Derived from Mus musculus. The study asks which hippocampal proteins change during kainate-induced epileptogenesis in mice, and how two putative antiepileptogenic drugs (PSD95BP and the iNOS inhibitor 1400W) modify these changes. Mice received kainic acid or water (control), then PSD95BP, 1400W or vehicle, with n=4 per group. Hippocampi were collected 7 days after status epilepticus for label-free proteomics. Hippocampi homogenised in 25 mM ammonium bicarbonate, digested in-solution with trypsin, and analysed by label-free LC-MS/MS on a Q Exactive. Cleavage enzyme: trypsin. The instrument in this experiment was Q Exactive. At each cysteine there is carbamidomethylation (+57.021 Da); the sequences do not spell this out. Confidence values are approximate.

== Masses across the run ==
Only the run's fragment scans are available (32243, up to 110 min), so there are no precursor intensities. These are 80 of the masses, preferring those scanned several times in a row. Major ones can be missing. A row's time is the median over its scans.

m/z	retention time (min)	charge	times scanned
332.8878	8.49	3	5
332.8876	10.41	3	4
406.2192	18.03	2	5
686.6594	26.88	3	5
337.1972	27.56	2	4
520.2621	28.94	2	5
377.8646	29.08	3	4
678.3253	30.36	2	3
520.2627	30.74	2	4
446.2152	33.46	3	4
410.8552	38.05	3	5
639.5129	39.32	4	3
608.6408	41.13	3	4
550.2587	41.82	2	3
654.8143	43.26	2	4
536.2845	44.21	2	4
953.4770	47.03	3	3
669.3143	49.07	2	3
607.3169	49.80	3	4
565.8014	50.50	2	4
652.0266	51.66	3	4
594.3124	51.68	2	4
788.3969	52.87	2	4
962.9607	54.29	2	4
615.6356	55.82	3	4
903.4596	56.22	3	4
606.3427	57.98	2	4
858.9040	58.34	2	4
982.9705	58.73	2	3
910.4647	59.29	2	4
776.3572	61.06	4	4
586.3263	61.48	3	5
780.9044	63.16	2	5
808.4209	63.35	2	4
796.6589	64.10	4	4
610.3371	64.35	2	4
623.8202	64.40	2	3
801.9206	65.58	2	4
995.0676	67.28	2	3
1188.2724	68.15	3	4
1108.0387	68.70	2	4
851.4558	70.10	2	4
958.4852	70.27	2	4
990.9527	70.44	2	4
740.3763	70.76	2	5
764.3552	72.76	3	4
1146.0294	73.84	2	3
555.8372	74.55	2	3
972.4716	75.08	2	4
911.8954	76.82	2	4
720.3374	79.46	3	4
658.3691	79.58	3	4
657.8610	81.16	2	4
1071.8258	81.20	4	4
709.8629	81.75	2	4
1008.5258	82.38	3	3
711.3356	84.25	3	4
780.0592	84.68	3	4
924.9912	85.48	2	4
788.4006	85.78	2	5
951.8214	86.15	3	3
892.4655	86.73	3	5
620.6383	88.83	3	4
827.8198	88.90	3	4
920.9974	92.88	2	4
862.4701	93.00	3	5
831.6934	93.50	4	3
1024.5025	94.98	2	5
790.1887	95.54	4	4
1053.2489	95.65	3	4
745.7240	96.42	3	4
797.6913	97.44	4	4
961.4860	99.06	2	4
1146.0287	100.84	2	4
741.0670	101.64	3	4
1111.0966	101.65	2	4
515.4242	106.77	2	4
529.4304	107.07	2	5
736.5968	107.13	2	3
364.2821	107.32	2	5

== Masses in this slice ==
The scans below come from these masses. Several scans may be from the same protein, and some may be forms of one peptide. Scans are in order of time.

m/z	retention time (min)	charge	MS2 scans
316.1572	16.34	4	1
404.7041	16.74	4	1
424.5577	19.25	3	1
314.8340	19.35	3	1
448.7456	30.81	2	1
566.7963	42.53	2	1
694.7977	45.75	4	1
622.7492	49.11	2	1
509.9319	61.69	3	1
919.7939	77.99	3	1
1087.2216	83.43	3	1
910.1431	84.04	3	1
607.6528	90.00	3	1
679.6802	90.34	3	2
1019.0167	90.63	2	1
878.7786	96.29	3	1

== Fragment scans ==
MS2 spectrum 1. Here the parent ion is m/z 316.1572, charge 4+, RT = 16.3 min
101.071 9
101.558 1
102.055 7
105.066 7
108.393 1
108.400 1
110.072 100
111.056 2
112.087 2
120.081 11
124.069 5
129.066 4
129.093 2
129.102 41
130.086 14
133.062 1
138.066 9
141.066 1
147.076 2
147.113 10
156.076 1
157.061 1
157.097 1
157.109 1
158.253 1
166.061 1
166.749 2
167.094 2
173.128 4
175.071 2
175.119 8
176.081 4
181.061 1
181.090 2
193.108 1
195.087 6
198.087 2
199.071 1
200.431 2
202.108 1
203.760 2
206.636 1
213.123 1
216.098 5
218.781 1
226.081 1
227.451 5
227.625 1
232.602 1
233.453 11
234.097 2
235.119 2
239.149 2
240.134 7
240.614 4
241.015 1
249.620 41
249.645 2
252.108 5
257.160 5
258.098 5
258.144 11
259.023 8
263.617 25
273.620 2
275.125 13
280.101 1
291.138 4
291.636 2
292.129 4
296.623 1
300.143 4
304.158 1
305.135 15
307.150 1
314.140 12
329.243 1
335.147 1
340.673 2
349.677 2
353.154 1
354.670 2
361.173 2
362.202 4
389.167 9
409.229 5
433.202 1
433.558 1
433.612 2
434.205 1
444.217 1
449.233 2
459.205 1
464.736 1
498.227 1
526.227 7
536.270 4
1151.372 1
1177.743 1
Peak annotations: {"147.113": "y1", "362.202": "y3", "449.233": "y4", "536.270": "y5", "275.125": "b2", "138.066": "b2²⁺", "389.167": "b4", "195.087": "b4²⁺", "526.227": "b5", "263.617": "b5²⁺", "176.081": "b5³⁺", "314.140": "b6²⁺", "129.102": "y1-H2O", "130.086": "y1-NH3", "257.160": "y2-H2O", "258.144": "y2-NH3", "305.135": "b6-H2O²⁺", "354.670": "b7-H2O²⁺", "361.173": "a4", "147.076": "internal-SS-CO", "157.061": "internal-SS-H2O", "175.071": "internal-SS", "198.087": "internal-SQ-H2O", "216.098": "internal-SQ", "252.108": "internal-HGG", "353.154": "internal-GGHT", "101.071": "Q immonium", "110.072": "H immonium"}
Peptide: HHGGHTVSSSQK - 0.99
Protein: Protein bassoon (Bsn, O88737)

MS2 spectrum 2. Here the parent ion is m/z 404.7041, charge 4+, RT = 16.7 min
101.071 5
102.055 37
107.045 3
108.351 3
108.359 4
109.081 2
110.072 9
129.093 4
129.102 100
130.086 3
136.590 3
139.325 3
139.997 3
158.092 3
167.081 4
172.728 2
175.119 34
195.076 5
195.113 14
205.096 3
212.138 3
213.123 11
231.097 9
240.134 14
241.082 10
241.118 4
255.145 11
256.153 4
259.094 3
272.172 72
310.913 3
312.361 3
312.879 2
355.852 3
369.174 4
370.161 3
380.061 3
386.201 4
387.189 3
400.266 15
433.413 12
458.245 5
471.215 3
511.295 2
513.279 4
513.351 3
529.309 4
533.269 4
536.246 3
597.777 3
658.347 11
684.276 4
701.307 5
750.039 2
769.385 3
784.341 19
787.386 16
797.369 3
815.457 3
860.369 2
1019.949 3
Peak annotations: {"175.119": "y1", "272.172": "y2", "136.590": "y2²⁺", "400.266": "y3", "529.309": "y4", "658.347": "y5", "787.386": "y6", "458.245": "y7²⁺", "387.189": "b3", "701.307": "b6", "158.092": "y1-NH3", "255.145": "y2-NH3", "511.295": "y4-H2O", "256.153": "y4-H2O²⁺", "769.385": "y6-H2O", "513.279": "y8-H2O²⁺", "240.134": "b2-H2O", "241.118": "b2-NH3", "369.174": "b3-H2O", "370.161": "b3-NH3", "684.276": "b6-NH3", "471.215": "b8-NH3²⁺", "231.097": "internal-EE-CO", "241.082": "internal-EE-H2O", "259.094": "internal-EE", "386.201": "internal-QKE", "101.071": "Q immonium", "102.055": "E immonium"}
Peptide: KEEEGQKEEEKPR - 0.99
Protein: PC4 and SFRS1-interacting protein (Psip1, Q99JF8)

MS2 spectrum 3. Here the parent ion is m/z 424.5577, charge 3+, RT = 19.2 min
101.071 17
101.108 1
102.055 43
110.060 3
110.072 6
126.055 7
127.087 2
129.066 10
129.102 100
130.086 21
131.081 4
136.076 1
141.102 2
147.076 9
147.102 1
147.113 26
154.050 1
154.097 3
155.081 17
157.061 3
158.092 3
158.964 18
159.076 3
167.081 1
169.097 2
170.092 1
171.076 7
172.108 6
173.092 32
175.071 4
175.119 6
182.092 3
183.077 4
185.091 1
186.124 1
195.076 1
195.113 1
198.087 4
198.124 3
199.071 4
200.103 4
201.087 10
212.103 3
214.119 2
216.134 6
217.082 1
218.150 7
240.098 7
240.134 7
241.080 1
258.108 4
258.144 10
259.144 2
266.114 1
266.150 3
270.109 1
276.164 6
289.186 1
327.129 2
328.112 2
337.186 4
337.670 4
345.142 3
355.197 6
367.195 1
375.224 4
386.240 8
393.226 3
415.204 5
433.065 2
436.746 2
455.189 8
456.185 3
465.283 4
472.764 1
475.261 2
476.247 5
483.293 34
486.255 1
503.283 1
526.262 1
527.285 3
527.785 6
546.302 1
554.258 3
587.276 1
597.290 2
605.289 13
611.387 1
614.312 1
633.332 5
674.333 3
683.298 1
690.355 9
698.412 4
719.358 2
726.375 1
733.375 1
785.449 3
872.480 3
Peak annotations: {"147.113": "y1", "218.150": "y2", "289.186": "y3", "386.240": "y4", "483.293": "y5", "611.387": "y6", "698.412": "y7", "785.449": "y8", "393.226": "y8²⁺", "872.480": "y9", "436.746": "y9²⁺", "201.087": "b2", "129.102": "y1-H2O", "130.086": "y1-NH3", "527.285": "y11-H2O²⁺", "527.785": "y11-NH3²⁺", "183.077": "b2-H2O", "173.092": "a2", "240.134": "internal-PAA", "266.150": "internal-PPA", "337.186": "internal-PPAA", "101.071": "Q immonium", "101.108": "K immonium", "102.055": "E immonium"}
Peptide: AEQASSSKPPAAK - 0.99
Protein: Protein bassoon (Bsn, O88737)
Likely also present: QSEQVEK [z=2] - b3 345.142, y3 375.224, y4 503.283, y6 719.358

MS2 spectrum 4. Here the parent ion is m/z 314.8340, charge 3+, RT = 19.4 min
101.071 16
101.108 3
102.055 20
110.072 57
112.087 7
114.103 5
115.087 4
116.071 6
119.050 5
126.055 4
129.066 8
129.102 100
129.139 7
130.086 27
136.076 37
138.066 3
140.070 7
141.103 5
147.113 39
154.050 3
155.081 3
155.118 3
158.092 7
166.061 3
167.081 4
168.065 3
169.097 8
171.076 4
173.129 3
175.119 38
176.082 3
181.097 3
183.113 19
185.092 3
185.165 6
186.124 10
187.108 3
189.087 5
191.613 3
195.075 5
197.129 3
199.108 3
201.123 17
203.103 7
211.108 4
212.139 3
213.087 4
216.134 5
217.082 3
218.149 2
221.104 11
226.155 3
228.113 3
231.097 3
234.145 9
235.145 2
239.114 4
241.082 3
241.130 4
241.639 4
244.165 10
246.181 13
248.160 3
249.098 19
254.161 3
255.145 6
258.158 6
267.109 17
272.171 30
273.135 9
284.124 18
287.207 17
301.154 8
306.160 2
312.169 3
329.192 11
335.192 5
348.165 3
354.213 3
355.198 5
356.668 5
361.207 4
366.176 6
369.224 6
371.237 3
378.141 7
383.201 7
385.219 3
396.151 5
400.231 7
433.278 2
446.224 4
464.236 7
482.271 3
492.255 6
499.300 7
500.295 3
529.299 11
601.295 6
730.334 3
Peak annotations: {"147.113": "y1", "248.160": "y2", "335.192": "y3", "464.236": "y4", "601.295": "y5", "301.154": "y5²⁺", "730.334": "y6", "129.102": "y1-H2O", "130.086": "y1-NH3", "116.071": "y2-NH3²⁺", "446.224": "y4-H2O", "356.668": "y6-H2O²⁺", "185.165": "a2", "101.108": "K immonium", "102.055": "E immonium", "110.072": "H immonium"}
Peptide: LVEHESTK - 0.99
Protein: Protein bassoon (Bsn, O88737)

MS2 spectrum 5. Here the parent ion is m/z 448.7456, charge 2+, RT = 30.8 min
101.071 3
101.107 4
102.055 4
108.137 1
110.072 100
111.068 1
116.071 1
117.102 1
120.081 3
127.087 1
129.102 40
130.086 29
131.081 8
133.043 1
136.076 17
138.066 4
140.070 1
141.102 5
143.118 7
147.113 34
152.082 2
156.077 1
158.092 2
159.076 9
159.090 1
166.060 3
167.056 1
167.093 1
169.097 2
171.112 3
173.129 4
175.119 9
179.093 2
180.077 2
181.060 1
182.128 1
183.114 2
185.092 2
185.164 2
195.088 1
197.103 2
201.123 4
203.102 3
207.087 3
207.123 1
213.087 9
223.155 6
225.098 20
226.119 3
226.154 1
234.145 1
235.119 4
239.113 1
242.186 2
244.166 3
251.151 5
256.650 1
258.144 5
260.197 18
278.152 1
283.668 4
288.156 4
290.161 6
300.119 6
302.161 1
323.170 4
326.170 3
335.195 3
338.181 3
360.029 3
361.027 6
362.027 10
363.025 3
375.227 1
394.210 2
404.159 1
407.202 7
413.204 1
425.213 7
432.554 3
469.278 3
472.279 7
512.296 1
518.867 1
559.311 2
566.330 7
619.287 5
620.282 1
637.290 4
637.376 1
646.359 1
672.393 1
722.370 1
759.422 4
Peak annotations: {"147.113": "y1", "260.197": "y2", "375.227": "y3", "472.279": "y4", "559.311": "y5", "672.393": "y6", "759.422": "y7", "225.098": "b2", "338.181": "b3", "425.213": "b4", "637.290": "b6", "129.102": "y1-H2O", "130.086": "y1-NH3", "242.186": "y2-H2O", "207.087": "b2-H2O", "407.202": "b4-H2O", "619.287": "b6-H2O", "197.103": "a2", "173.129": "internal-SL-CO", "183.114": "internal-SL-H2O", "185.092": "internal-SP", "201.123": "internal-SL", "213.087": "internal-PD", "288.156": "internal-SLS", "300.119": "internal-SPD", "326.170": "internal-PDL", "413.204": "internal-LSPD", "101.107": "K immonium", "110.072": "H immonium"}
Peptide: HSLSPDLK - 0.99
Protein: Inactive dipeptidyl peptidase 10 (Dpp10, Q6NXK7)

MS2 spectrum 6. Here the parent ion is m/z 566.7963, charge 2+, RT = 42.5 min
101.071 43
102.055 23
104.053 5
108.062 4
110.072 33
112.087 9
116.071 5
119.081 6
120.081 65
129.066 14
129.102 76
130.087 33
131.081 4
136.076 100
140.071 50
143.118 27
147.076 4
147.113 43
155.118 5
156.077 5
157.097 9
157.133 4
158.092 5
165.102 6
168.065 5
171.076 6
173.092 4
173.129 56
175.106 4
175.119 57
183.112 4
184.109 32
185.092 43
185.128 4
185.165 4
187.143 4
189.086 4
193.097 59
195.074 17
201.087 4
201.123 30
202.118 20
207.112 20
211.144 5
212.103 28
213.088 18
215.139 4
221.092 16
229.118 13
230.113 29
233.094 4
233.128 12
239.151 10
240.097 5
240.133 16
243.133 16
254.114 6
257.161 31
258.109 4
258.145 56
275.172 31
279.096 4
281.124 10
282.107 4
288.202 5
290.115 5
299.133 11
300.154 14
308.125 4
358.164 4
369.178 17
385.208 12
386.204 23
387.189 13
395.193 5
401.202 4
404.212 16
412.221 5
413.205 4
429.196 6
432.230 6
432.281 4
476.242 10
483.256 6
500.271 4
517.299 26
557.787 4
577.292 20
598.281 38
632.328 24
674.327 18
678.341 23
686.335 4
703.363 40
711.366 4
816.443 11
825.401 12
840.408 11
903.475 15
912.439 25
Peak annotations: {"147.113": "y1", "275.172": "y2", "404.212": "y3", "517.299": "y4", "632.328": "y5", "703.363": "y6", "816.443": "y7", "903.475": "y8", "230.113": "b2", "129.102": "y1-H2O", "130.087": "y1-NH3", "257.161": "y2-H2O", "258.145": "y2-NH3", "386.204": "y3-H2O", "387.189": "y3-NH3", "500.271": "y4-NH3", "686.335": "y6-NH3", "212.103": "b2-H2O", "213.088": "b2-NH3", "299.133": "b3-H2O", "412.221": "b4-H2O", "413.205": "b4-NH3", "483.256": "b5-H2O", "598.281": "b6-H2O", "711.366": "b7-H2O", "840.408": "b8-H2O", "101.071": "a1", "202.118": "a2", "557.787": "prec-H2O²⁺", "300.154": "internal-LAD", "429.196": "internal-ADLE", "102.055": "E immonium"}
Peptide: QTSLADLEQK - 0.99
Protein: Protein bassoon (Bsn, O88737)

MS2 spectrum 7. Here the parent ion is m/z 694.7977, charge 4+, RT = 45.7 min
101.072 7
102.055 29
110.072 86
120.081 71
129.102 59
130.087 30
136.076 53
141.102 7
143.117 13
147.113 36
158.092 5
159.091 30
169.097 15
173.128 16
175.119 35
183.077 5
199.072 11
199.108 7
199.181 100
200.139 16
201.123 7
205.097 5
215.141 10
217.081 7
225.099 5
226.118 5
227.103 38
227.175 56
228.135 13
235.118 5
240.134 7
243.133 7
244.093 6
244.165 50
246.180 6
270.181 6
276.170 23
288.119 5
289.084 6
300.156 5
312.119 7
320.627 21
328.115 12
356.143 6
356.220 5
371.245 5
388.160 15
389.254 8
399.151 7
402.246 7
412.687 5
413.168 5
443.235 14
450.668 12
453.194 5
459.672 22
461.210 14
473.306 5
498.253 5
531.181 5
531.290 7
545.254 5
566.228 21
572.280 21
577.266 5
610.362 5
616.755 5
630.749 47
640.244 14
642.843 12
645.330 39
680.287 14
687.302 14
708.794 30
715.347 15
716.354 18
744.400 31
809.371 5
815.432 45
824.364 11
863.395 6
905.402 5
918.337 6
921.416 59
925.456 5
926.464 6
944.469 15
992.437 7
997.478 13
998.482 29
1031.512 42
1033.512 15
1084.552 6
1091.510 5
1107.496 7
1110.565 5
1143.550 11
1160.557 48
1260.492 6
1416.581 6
Peak annotations: {"175.119": "y1", "443.235": "y5", "572.280": "y6", "687.302": "y7", "824.364": "y8", "412.687": "y8²⁺", "921.416": "y9", "461.210": "y9²⁺", "1107.496": "y10", "577.266": "y16³⁺", "225.099": "b2", "388.160": "b3", "640.244": "b5", "320.627": "b5²⁺", "918.337": "b7", "459.672": "b7²⁺", "158.092": "y1-NH3", "545.254": "y10-H2O²⁺", "450.668": "b7-H2O²⁺", "244.093": "internal-EGG", "300.156": "internal-EGL", "356.143": "internal-PEE", "413.168": "internal-PEEG", "453.194": "internal-EPPE", "531.181": "internal-HDYD", "102.055": "E immonium", "110.072": "H immonium", "136.076": "Y immonium", "159.091": "W immonium"}
Peptide: HSYHDYDEPPEEGLWPHDEGGPGR - 0.99
Protein: Protein bassoon (Bsn, O88737)
Likely also present: LLESEAVNENLR [z=2] - b2 227.175, b3 356.220, y3 402.246, y4 531.290, y5 645.330, y6 744.400, y7 815.432, y9 1031.512, y10 1160.557

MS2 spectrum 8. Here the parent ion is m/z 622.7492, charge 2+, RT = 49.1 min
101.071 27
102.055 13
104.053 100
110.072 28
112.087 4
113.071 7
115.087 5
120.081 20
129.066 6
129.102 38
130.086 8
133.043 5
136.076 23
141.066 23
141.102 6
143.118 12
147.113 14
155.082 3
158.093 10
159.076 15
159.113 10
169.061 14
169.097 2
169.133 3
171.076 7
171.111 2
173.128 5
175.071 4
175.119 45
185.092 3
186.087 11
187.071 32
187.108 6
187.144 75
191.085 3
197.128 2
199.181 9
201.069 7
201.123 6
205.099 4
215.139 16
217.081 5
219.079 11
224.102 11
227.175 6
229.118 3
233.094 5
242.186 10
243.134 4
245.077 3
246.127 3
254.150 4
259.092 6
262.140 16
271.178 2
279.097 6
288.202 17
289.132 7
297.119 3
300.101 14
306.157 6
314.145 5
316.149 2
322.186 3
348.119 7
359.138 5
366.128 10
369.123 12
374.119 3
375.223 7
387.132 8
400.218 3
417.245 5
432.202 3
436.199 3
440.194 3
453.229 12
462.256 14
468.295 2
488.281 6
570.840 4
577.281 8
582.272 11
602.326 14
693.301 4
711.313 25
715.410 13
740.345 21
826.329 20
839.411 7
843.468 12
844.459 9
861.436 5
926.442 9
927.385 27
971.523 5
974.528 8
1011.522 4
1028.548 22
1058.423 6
Peak annotations: {"175.119": "y1", "306.157": "y2", "453.229": "y3", "582.272": "y4", "711.313": "y5", "826.329": "y6", "927.385": "y7", "1058.423": "y8", "187.071": "b2", "158.093": "y1-NH3", "289.132": "y2-NH3", "436.199": "y3-NH3", "693.301": "y5-H2O", "169.061": "b2-H2O", "300.101": "b3-H2O", "159.076": "a2", "348.119": "internal-DMT", "374.119": "internal-DEE", "102.055": "E immonium", "104.053": "M immonium", "112.087": "R-NH3 immonium", "120.081": "F immonium"}
Peptide: ADMTDEEFMR - 0.99
Protein: Protein bassoon (Bsn, O88737)

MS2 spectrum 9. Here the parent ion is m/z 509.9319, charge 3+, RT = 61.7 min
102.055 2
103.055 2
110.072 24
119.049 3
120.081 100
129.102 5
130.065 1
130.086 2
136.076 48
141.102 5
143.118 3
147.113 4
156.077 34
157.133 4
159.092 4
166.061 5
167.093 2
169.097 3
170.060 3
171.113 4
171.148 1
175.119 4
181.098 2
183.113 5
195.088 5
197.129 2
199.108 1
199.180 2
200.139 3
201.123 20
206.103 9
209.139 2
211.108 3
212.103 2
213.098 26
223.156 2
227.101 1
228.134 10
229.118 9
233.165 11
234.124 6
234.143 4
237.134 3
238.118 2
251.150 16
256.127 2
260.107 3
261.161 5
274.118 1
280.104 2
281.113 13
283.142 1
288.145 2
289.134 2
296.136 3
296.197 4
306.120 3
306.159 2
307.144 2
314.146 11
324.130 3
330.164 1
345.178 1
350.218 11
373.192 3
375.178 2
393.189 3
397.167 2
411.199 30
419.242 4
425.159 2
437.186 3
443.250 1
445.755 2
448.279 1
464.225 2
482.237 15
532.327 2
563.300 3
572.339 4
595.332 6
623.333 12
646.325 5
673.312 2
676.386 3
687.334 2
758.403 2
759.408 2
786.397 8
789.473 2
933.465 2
Peak annotations: none
Peptide: unassigned

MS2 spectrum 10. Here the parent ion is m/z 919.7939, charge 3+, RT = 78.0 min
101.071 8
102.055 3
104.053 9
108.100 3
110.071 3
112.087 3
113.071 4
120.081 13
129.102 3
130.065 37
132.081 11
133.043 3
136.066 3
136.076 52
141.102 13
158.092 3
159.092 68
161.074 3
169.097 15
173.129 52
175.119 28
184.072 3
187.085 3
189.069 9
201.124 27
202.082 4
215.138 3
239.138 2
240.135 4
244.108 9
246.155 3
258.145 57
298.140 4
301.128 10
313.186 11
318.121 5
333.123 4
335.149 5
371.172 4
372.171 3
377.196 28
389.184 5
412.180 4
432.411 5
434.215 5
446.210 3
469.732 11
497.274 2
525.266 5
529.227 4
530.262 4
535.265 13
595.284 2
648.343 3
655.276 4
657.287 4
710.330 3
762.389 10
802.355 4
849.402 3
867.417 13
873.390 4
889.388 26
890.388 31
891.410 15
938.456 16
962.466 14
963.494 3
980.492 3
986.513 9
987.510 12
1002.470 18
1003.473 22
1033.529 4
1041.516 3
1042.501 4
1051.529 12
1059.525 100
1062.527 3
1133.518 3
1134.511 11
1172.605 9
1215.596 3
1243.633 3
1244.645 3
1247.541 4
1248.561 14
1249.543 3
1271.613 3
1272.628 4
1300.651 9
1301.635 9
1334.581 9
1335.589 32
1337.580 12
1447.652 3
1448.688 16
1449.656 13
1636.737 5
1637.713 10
Peak annotations: {"175.119": "y1", "335.149": "y2", "535.265": "y4", "648.343": "y5", "762.389": "y6", "962.466": "y8", "1059.525": "y9", "530.262": "y9²⁺", "1172.605": "y10", "1243.633": "y11", "1300.651": "y12", "169.097": "b2", "657.287": "b8", "867.417": "b10", "938.456": "b11", "1051.529": "b12", "1271.613": "b14", "158.092": "y1-NH3", "318.121": "y2-NH3", "1041.516": "y9-H2O", "1042.501": "y9-NH3", "849.402": "b10-H2O", "1033.529": "b12-H2O", "141.102": "a2", "298.140": "internal-PAE", "301.128": "internal-GWG", "412.180": "internal-PAEN", "525.266": "internal-PAENI", "529.227": "internal-PSAGTD", "102.055": "E immonium", "112.087": "R-NH3 immonium", "133.043": "C(cam) immonium", "136.076": "Y immonium", "159.092": "W immonium", "1244.645": "y11 13C"}
Peptide: APSAGTDGPLALYGWGALPAENISLCR - 0.98
Protein: Protein bassoon (Bsn, O88737)
Likely also present: TVGMLSNMISFYDMAR [z=2] - b2 201.124, y2 246.155, b3 258.145, y3 377.196, b4 389.184, y6 802.355, y7 889.388, y8 1002.470, y11 1334.581

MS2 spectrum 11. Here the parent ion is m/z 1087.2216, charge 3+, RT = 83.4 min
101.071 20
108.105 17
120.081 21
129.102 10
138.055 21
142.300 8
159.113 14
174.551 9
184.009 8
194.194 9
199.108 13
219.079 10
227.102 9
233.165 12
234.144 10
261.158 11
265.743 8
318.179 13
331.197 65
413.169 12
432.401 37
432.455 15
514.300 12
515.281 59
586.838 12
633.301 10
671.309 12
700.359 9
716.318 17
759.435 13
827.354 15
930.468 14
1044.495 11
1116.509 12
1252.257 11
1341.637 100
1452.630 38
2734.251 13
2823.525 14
Peak annotations: {"234.144": "y2", "331.197": "y3", "515.281": "y5", "700.359": "y7", "1044.495": "y10", "1341.637": "y13", "671.309": "y13²⁺", "261.158": "b2", "318.179": "b3", "759.435": "b8", "129.102": "y1-H2O", "233.165": "a2", "199.108": "internal-PE-CO", "219.079": "internal-MS", "227.102": "internal-PE", "101.071": "Q immonium", "120.081": "F immonium"}
Peptide: LFGLGASLLTQASTLMSVQPEADTQGQPSPSK - 0.90
Protein: Protein bassoon (Bsn, O88737)

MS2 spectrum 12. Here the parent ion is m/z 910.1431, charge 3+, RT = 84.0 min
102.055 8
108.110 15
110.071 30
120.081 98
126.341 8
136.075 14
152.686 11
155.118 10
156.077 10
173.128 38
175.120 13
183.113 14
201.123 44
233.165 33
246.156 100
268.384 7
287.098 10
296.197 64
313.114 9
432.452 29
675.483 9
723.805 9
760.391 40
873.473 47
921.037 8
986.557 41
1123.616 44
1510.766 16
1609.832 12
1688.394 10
Peak annotations: {"175.120": "y1", "246.156": "y2", "760.391": "y7", "873.473": "y8", "986.557": "y9", "1123.616": "y10", "1510.766": "y13", "1609.832": "y14", "201.123": "b2", "183.113": "b2-H2O", "296.197": "b3-H2O", "173.128": "a2", "287.098": "internal-GND", "110.071": "H immonium", "120.081": "F immonium"}
Peptide: ISLFGNDATSIVNCLHILGQTLDAR - 0.90
Protein: Ryanodine receptor 2 (Ryr2, E9Q401)

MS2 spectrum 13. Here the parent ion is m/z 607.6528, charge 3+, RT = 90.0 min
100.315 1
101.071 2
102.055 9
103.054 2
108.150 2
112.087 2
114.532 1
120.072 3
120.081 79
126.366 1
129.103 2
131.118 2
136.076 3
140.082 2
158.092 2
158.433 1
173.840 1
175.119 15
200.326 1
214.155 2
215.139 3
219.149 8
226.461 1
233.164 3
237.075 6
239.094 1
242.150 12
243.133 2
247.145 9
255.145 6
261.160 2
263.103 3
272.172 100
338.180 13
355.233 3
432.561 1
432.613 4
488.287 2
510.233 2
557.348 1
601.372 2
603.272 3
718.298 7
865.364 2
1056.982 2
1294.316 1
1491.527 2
Peak annotations: {"175.119": "y1", "272.172": "y2", "603.272": "y5", "718.298": "y6", "865.364": "y7", "247.145": "b2", "488.287": "b4", "601.372": "b5", "158.092": "y1-NH3", "255.145": "y2-NH3", "219.149": "a2", "214.155": "internal-LQ-CO", "215.139": "internal-LE-CO", "233.164": "internal-LF-CO", "242.150": "internal-LQ", "243.133": "internal-LE", "261.160": "internal-LF", "263.103": "internal-FD", "355.233": "internal-LQL", "101.071": "Q immonium", "102.055": "E immonium", "112.087": "R-NH3 immonium", "120.081": "F immonium"}
Peptide: FVLQLLELFDSEDPR - 0.99
Protein: Serine/threonine-protein phosphatase 2A 56 kDa regulatory subunit epsilon isoform (Ppp2r5e, Q61151) (or a close relative)

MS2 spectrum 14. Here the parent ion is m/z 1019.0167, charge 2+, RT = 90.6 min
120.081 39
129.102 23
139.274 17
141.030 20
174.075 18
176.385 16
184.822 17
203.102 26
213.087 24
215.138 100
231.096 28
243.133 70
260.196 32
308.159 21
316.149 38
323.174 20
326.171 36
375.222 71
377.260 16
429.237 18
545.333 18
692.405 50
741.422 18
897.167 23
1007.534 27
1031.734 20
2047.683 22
Peak annotations: {"260.196": "y2", "375.222": "y3", "545.333": "y5", "692.405": "y6", "1007.534": "y9", "243.133": "b2", "129.102": "y1-H2O", "326.171": "b3-H2O", "215.138": "a2", "203.102": "internal-TE-CO", "213.087": "internal-TE-H2O", "231.096": "internal-TE", "316.149": "internal-SDL", "120.081": "F immonium"}
Peptide: ELTEESDLLSDIFGLDLK - 0.90
Protein: Ryanodine receptor 2 (Ryr2, E9Q401)

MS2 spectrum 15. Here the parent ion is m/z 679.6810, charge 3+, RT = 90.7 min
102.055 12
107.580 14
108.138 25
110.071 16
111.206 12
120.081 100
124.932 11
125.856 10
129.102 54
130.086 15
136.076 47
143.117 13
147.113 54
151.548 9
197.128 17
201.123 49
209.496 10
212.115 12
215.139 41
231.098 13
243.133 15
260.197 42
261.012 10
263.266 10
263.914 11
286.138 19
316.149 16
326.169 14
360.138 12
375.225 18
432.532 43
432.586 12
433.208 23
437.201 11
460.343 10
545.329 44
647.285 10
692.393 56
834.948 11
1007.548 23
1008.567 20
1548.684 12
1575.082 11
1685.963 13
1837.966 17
The same neutral mass as scan 14, at another charge and at about the same time. The peaks in common include that scan's b2, y2, y3, y5, y6 and y9.
Peak annotations: {"147.113": "y1", "260.197": "y2", "375.225": "y3", "545.329": "y5", "692.393": "y6", "1007.548": "y9", "243.133": "b2", "129.102": "y1-H2O", "130.086": "y1-NH3", "326.169": "b3-H2O", "102.055": "a1", "215.139": "a2", "201.123": "internal-LS", "231.098": "internal-TE", "286.138": "internal-GLD", "316.149": "internal-SDL", "360.138": "internal-TEE", "433.208": "internal-DIFG", "120.081": "F immonium"}
Peptide: ELTEESDLLSDIFGLDLK - 0.90
Protein: Ryanodine receptor 2 (Ryr2, E9Q401)

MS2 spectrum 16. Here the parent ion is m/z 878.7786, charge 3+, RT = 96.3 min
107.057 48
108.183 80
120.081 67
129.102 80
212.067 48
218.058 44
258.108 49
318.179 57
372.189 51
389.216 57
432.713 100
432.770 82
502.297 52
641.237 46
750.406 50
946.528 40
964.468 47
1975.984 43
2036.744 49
Peak annotations: {"318.179": "y3", "389.216": "y4", "502.297": "y5", "750.406": "y7", "129.102": "y1-H2O", "372.189": "y4-NH3", "212.067": "b2-NH3", "258.108": "internal-DAA", "120.081": "F immonium"}
Peptide: NNSNGLEIGCVVDAASGLLTFIANGK - 0.60
Protein: Ryanodine receptor 2 (Ryr2, E9Q401), if the peptide is right

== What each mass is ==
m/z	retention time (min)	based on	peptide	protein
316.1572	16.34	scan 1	HHGGHTVSSSQK	Bsn
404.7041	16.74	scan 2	KEEEGQKEEEKPR	Psip1
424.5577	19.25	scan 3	AEQASSSKPPAAK	Bsn
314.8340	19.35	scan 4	LVEHESTK	Bsn
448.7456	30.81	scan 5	HSLSPDLK	Dpp10
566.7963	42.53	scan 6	QTSLADLEQK	Bsn
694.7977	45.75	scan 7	HSYHDYDEPPEEGLWPHDEGGPGR	Bsn
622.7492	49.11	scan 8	ADMTDEEFMR	Bsn
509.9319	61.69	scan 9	unknown	-
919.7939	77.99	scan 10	APSAGTDGPLALYGWGALPAENISLCR	Bsn
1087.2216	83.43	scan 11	LFGLGASLLTQASTLMSVQPEADTQGQPSPSK	Bsn
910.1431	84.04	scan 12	ISLFGNDATSIVNCLHILGQTLDAR	Ryr2
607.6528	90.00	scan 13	FVLQLLELFDSEDPR	Ppp2r5e (or a close relative)
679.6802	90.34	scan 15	ELTEESDLLSDIFGLDLK	Ryr2
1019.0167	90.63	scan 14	ELTEESDLLSDIFGLDLK	Ryr2
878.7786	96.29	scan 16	NNSNGLEIGCVVDAASGLLTFIANGK (uncertain)	Ryr2, if the peptide is right

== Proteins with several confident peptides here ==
- Scans 1, 3, 4, 6, 7, 8, 10 and 11: 8 peptides of Protein bassoon (Bsn, O88737). These scans cover residues 348-379, 849-858, 1621-1647, 2959-2966, 3156-3165, 3606-3617, 3623-3646 and 3854-3866 of its 3942 residues.
- Scans 12, 14 and 15: 2 peptides of Ryanodine receptor 2 (Ryr2, E9Q401). These scans cover residues 3018-3042 and 4367-4384 of its 4966 residues. Scan 16 may belong here too.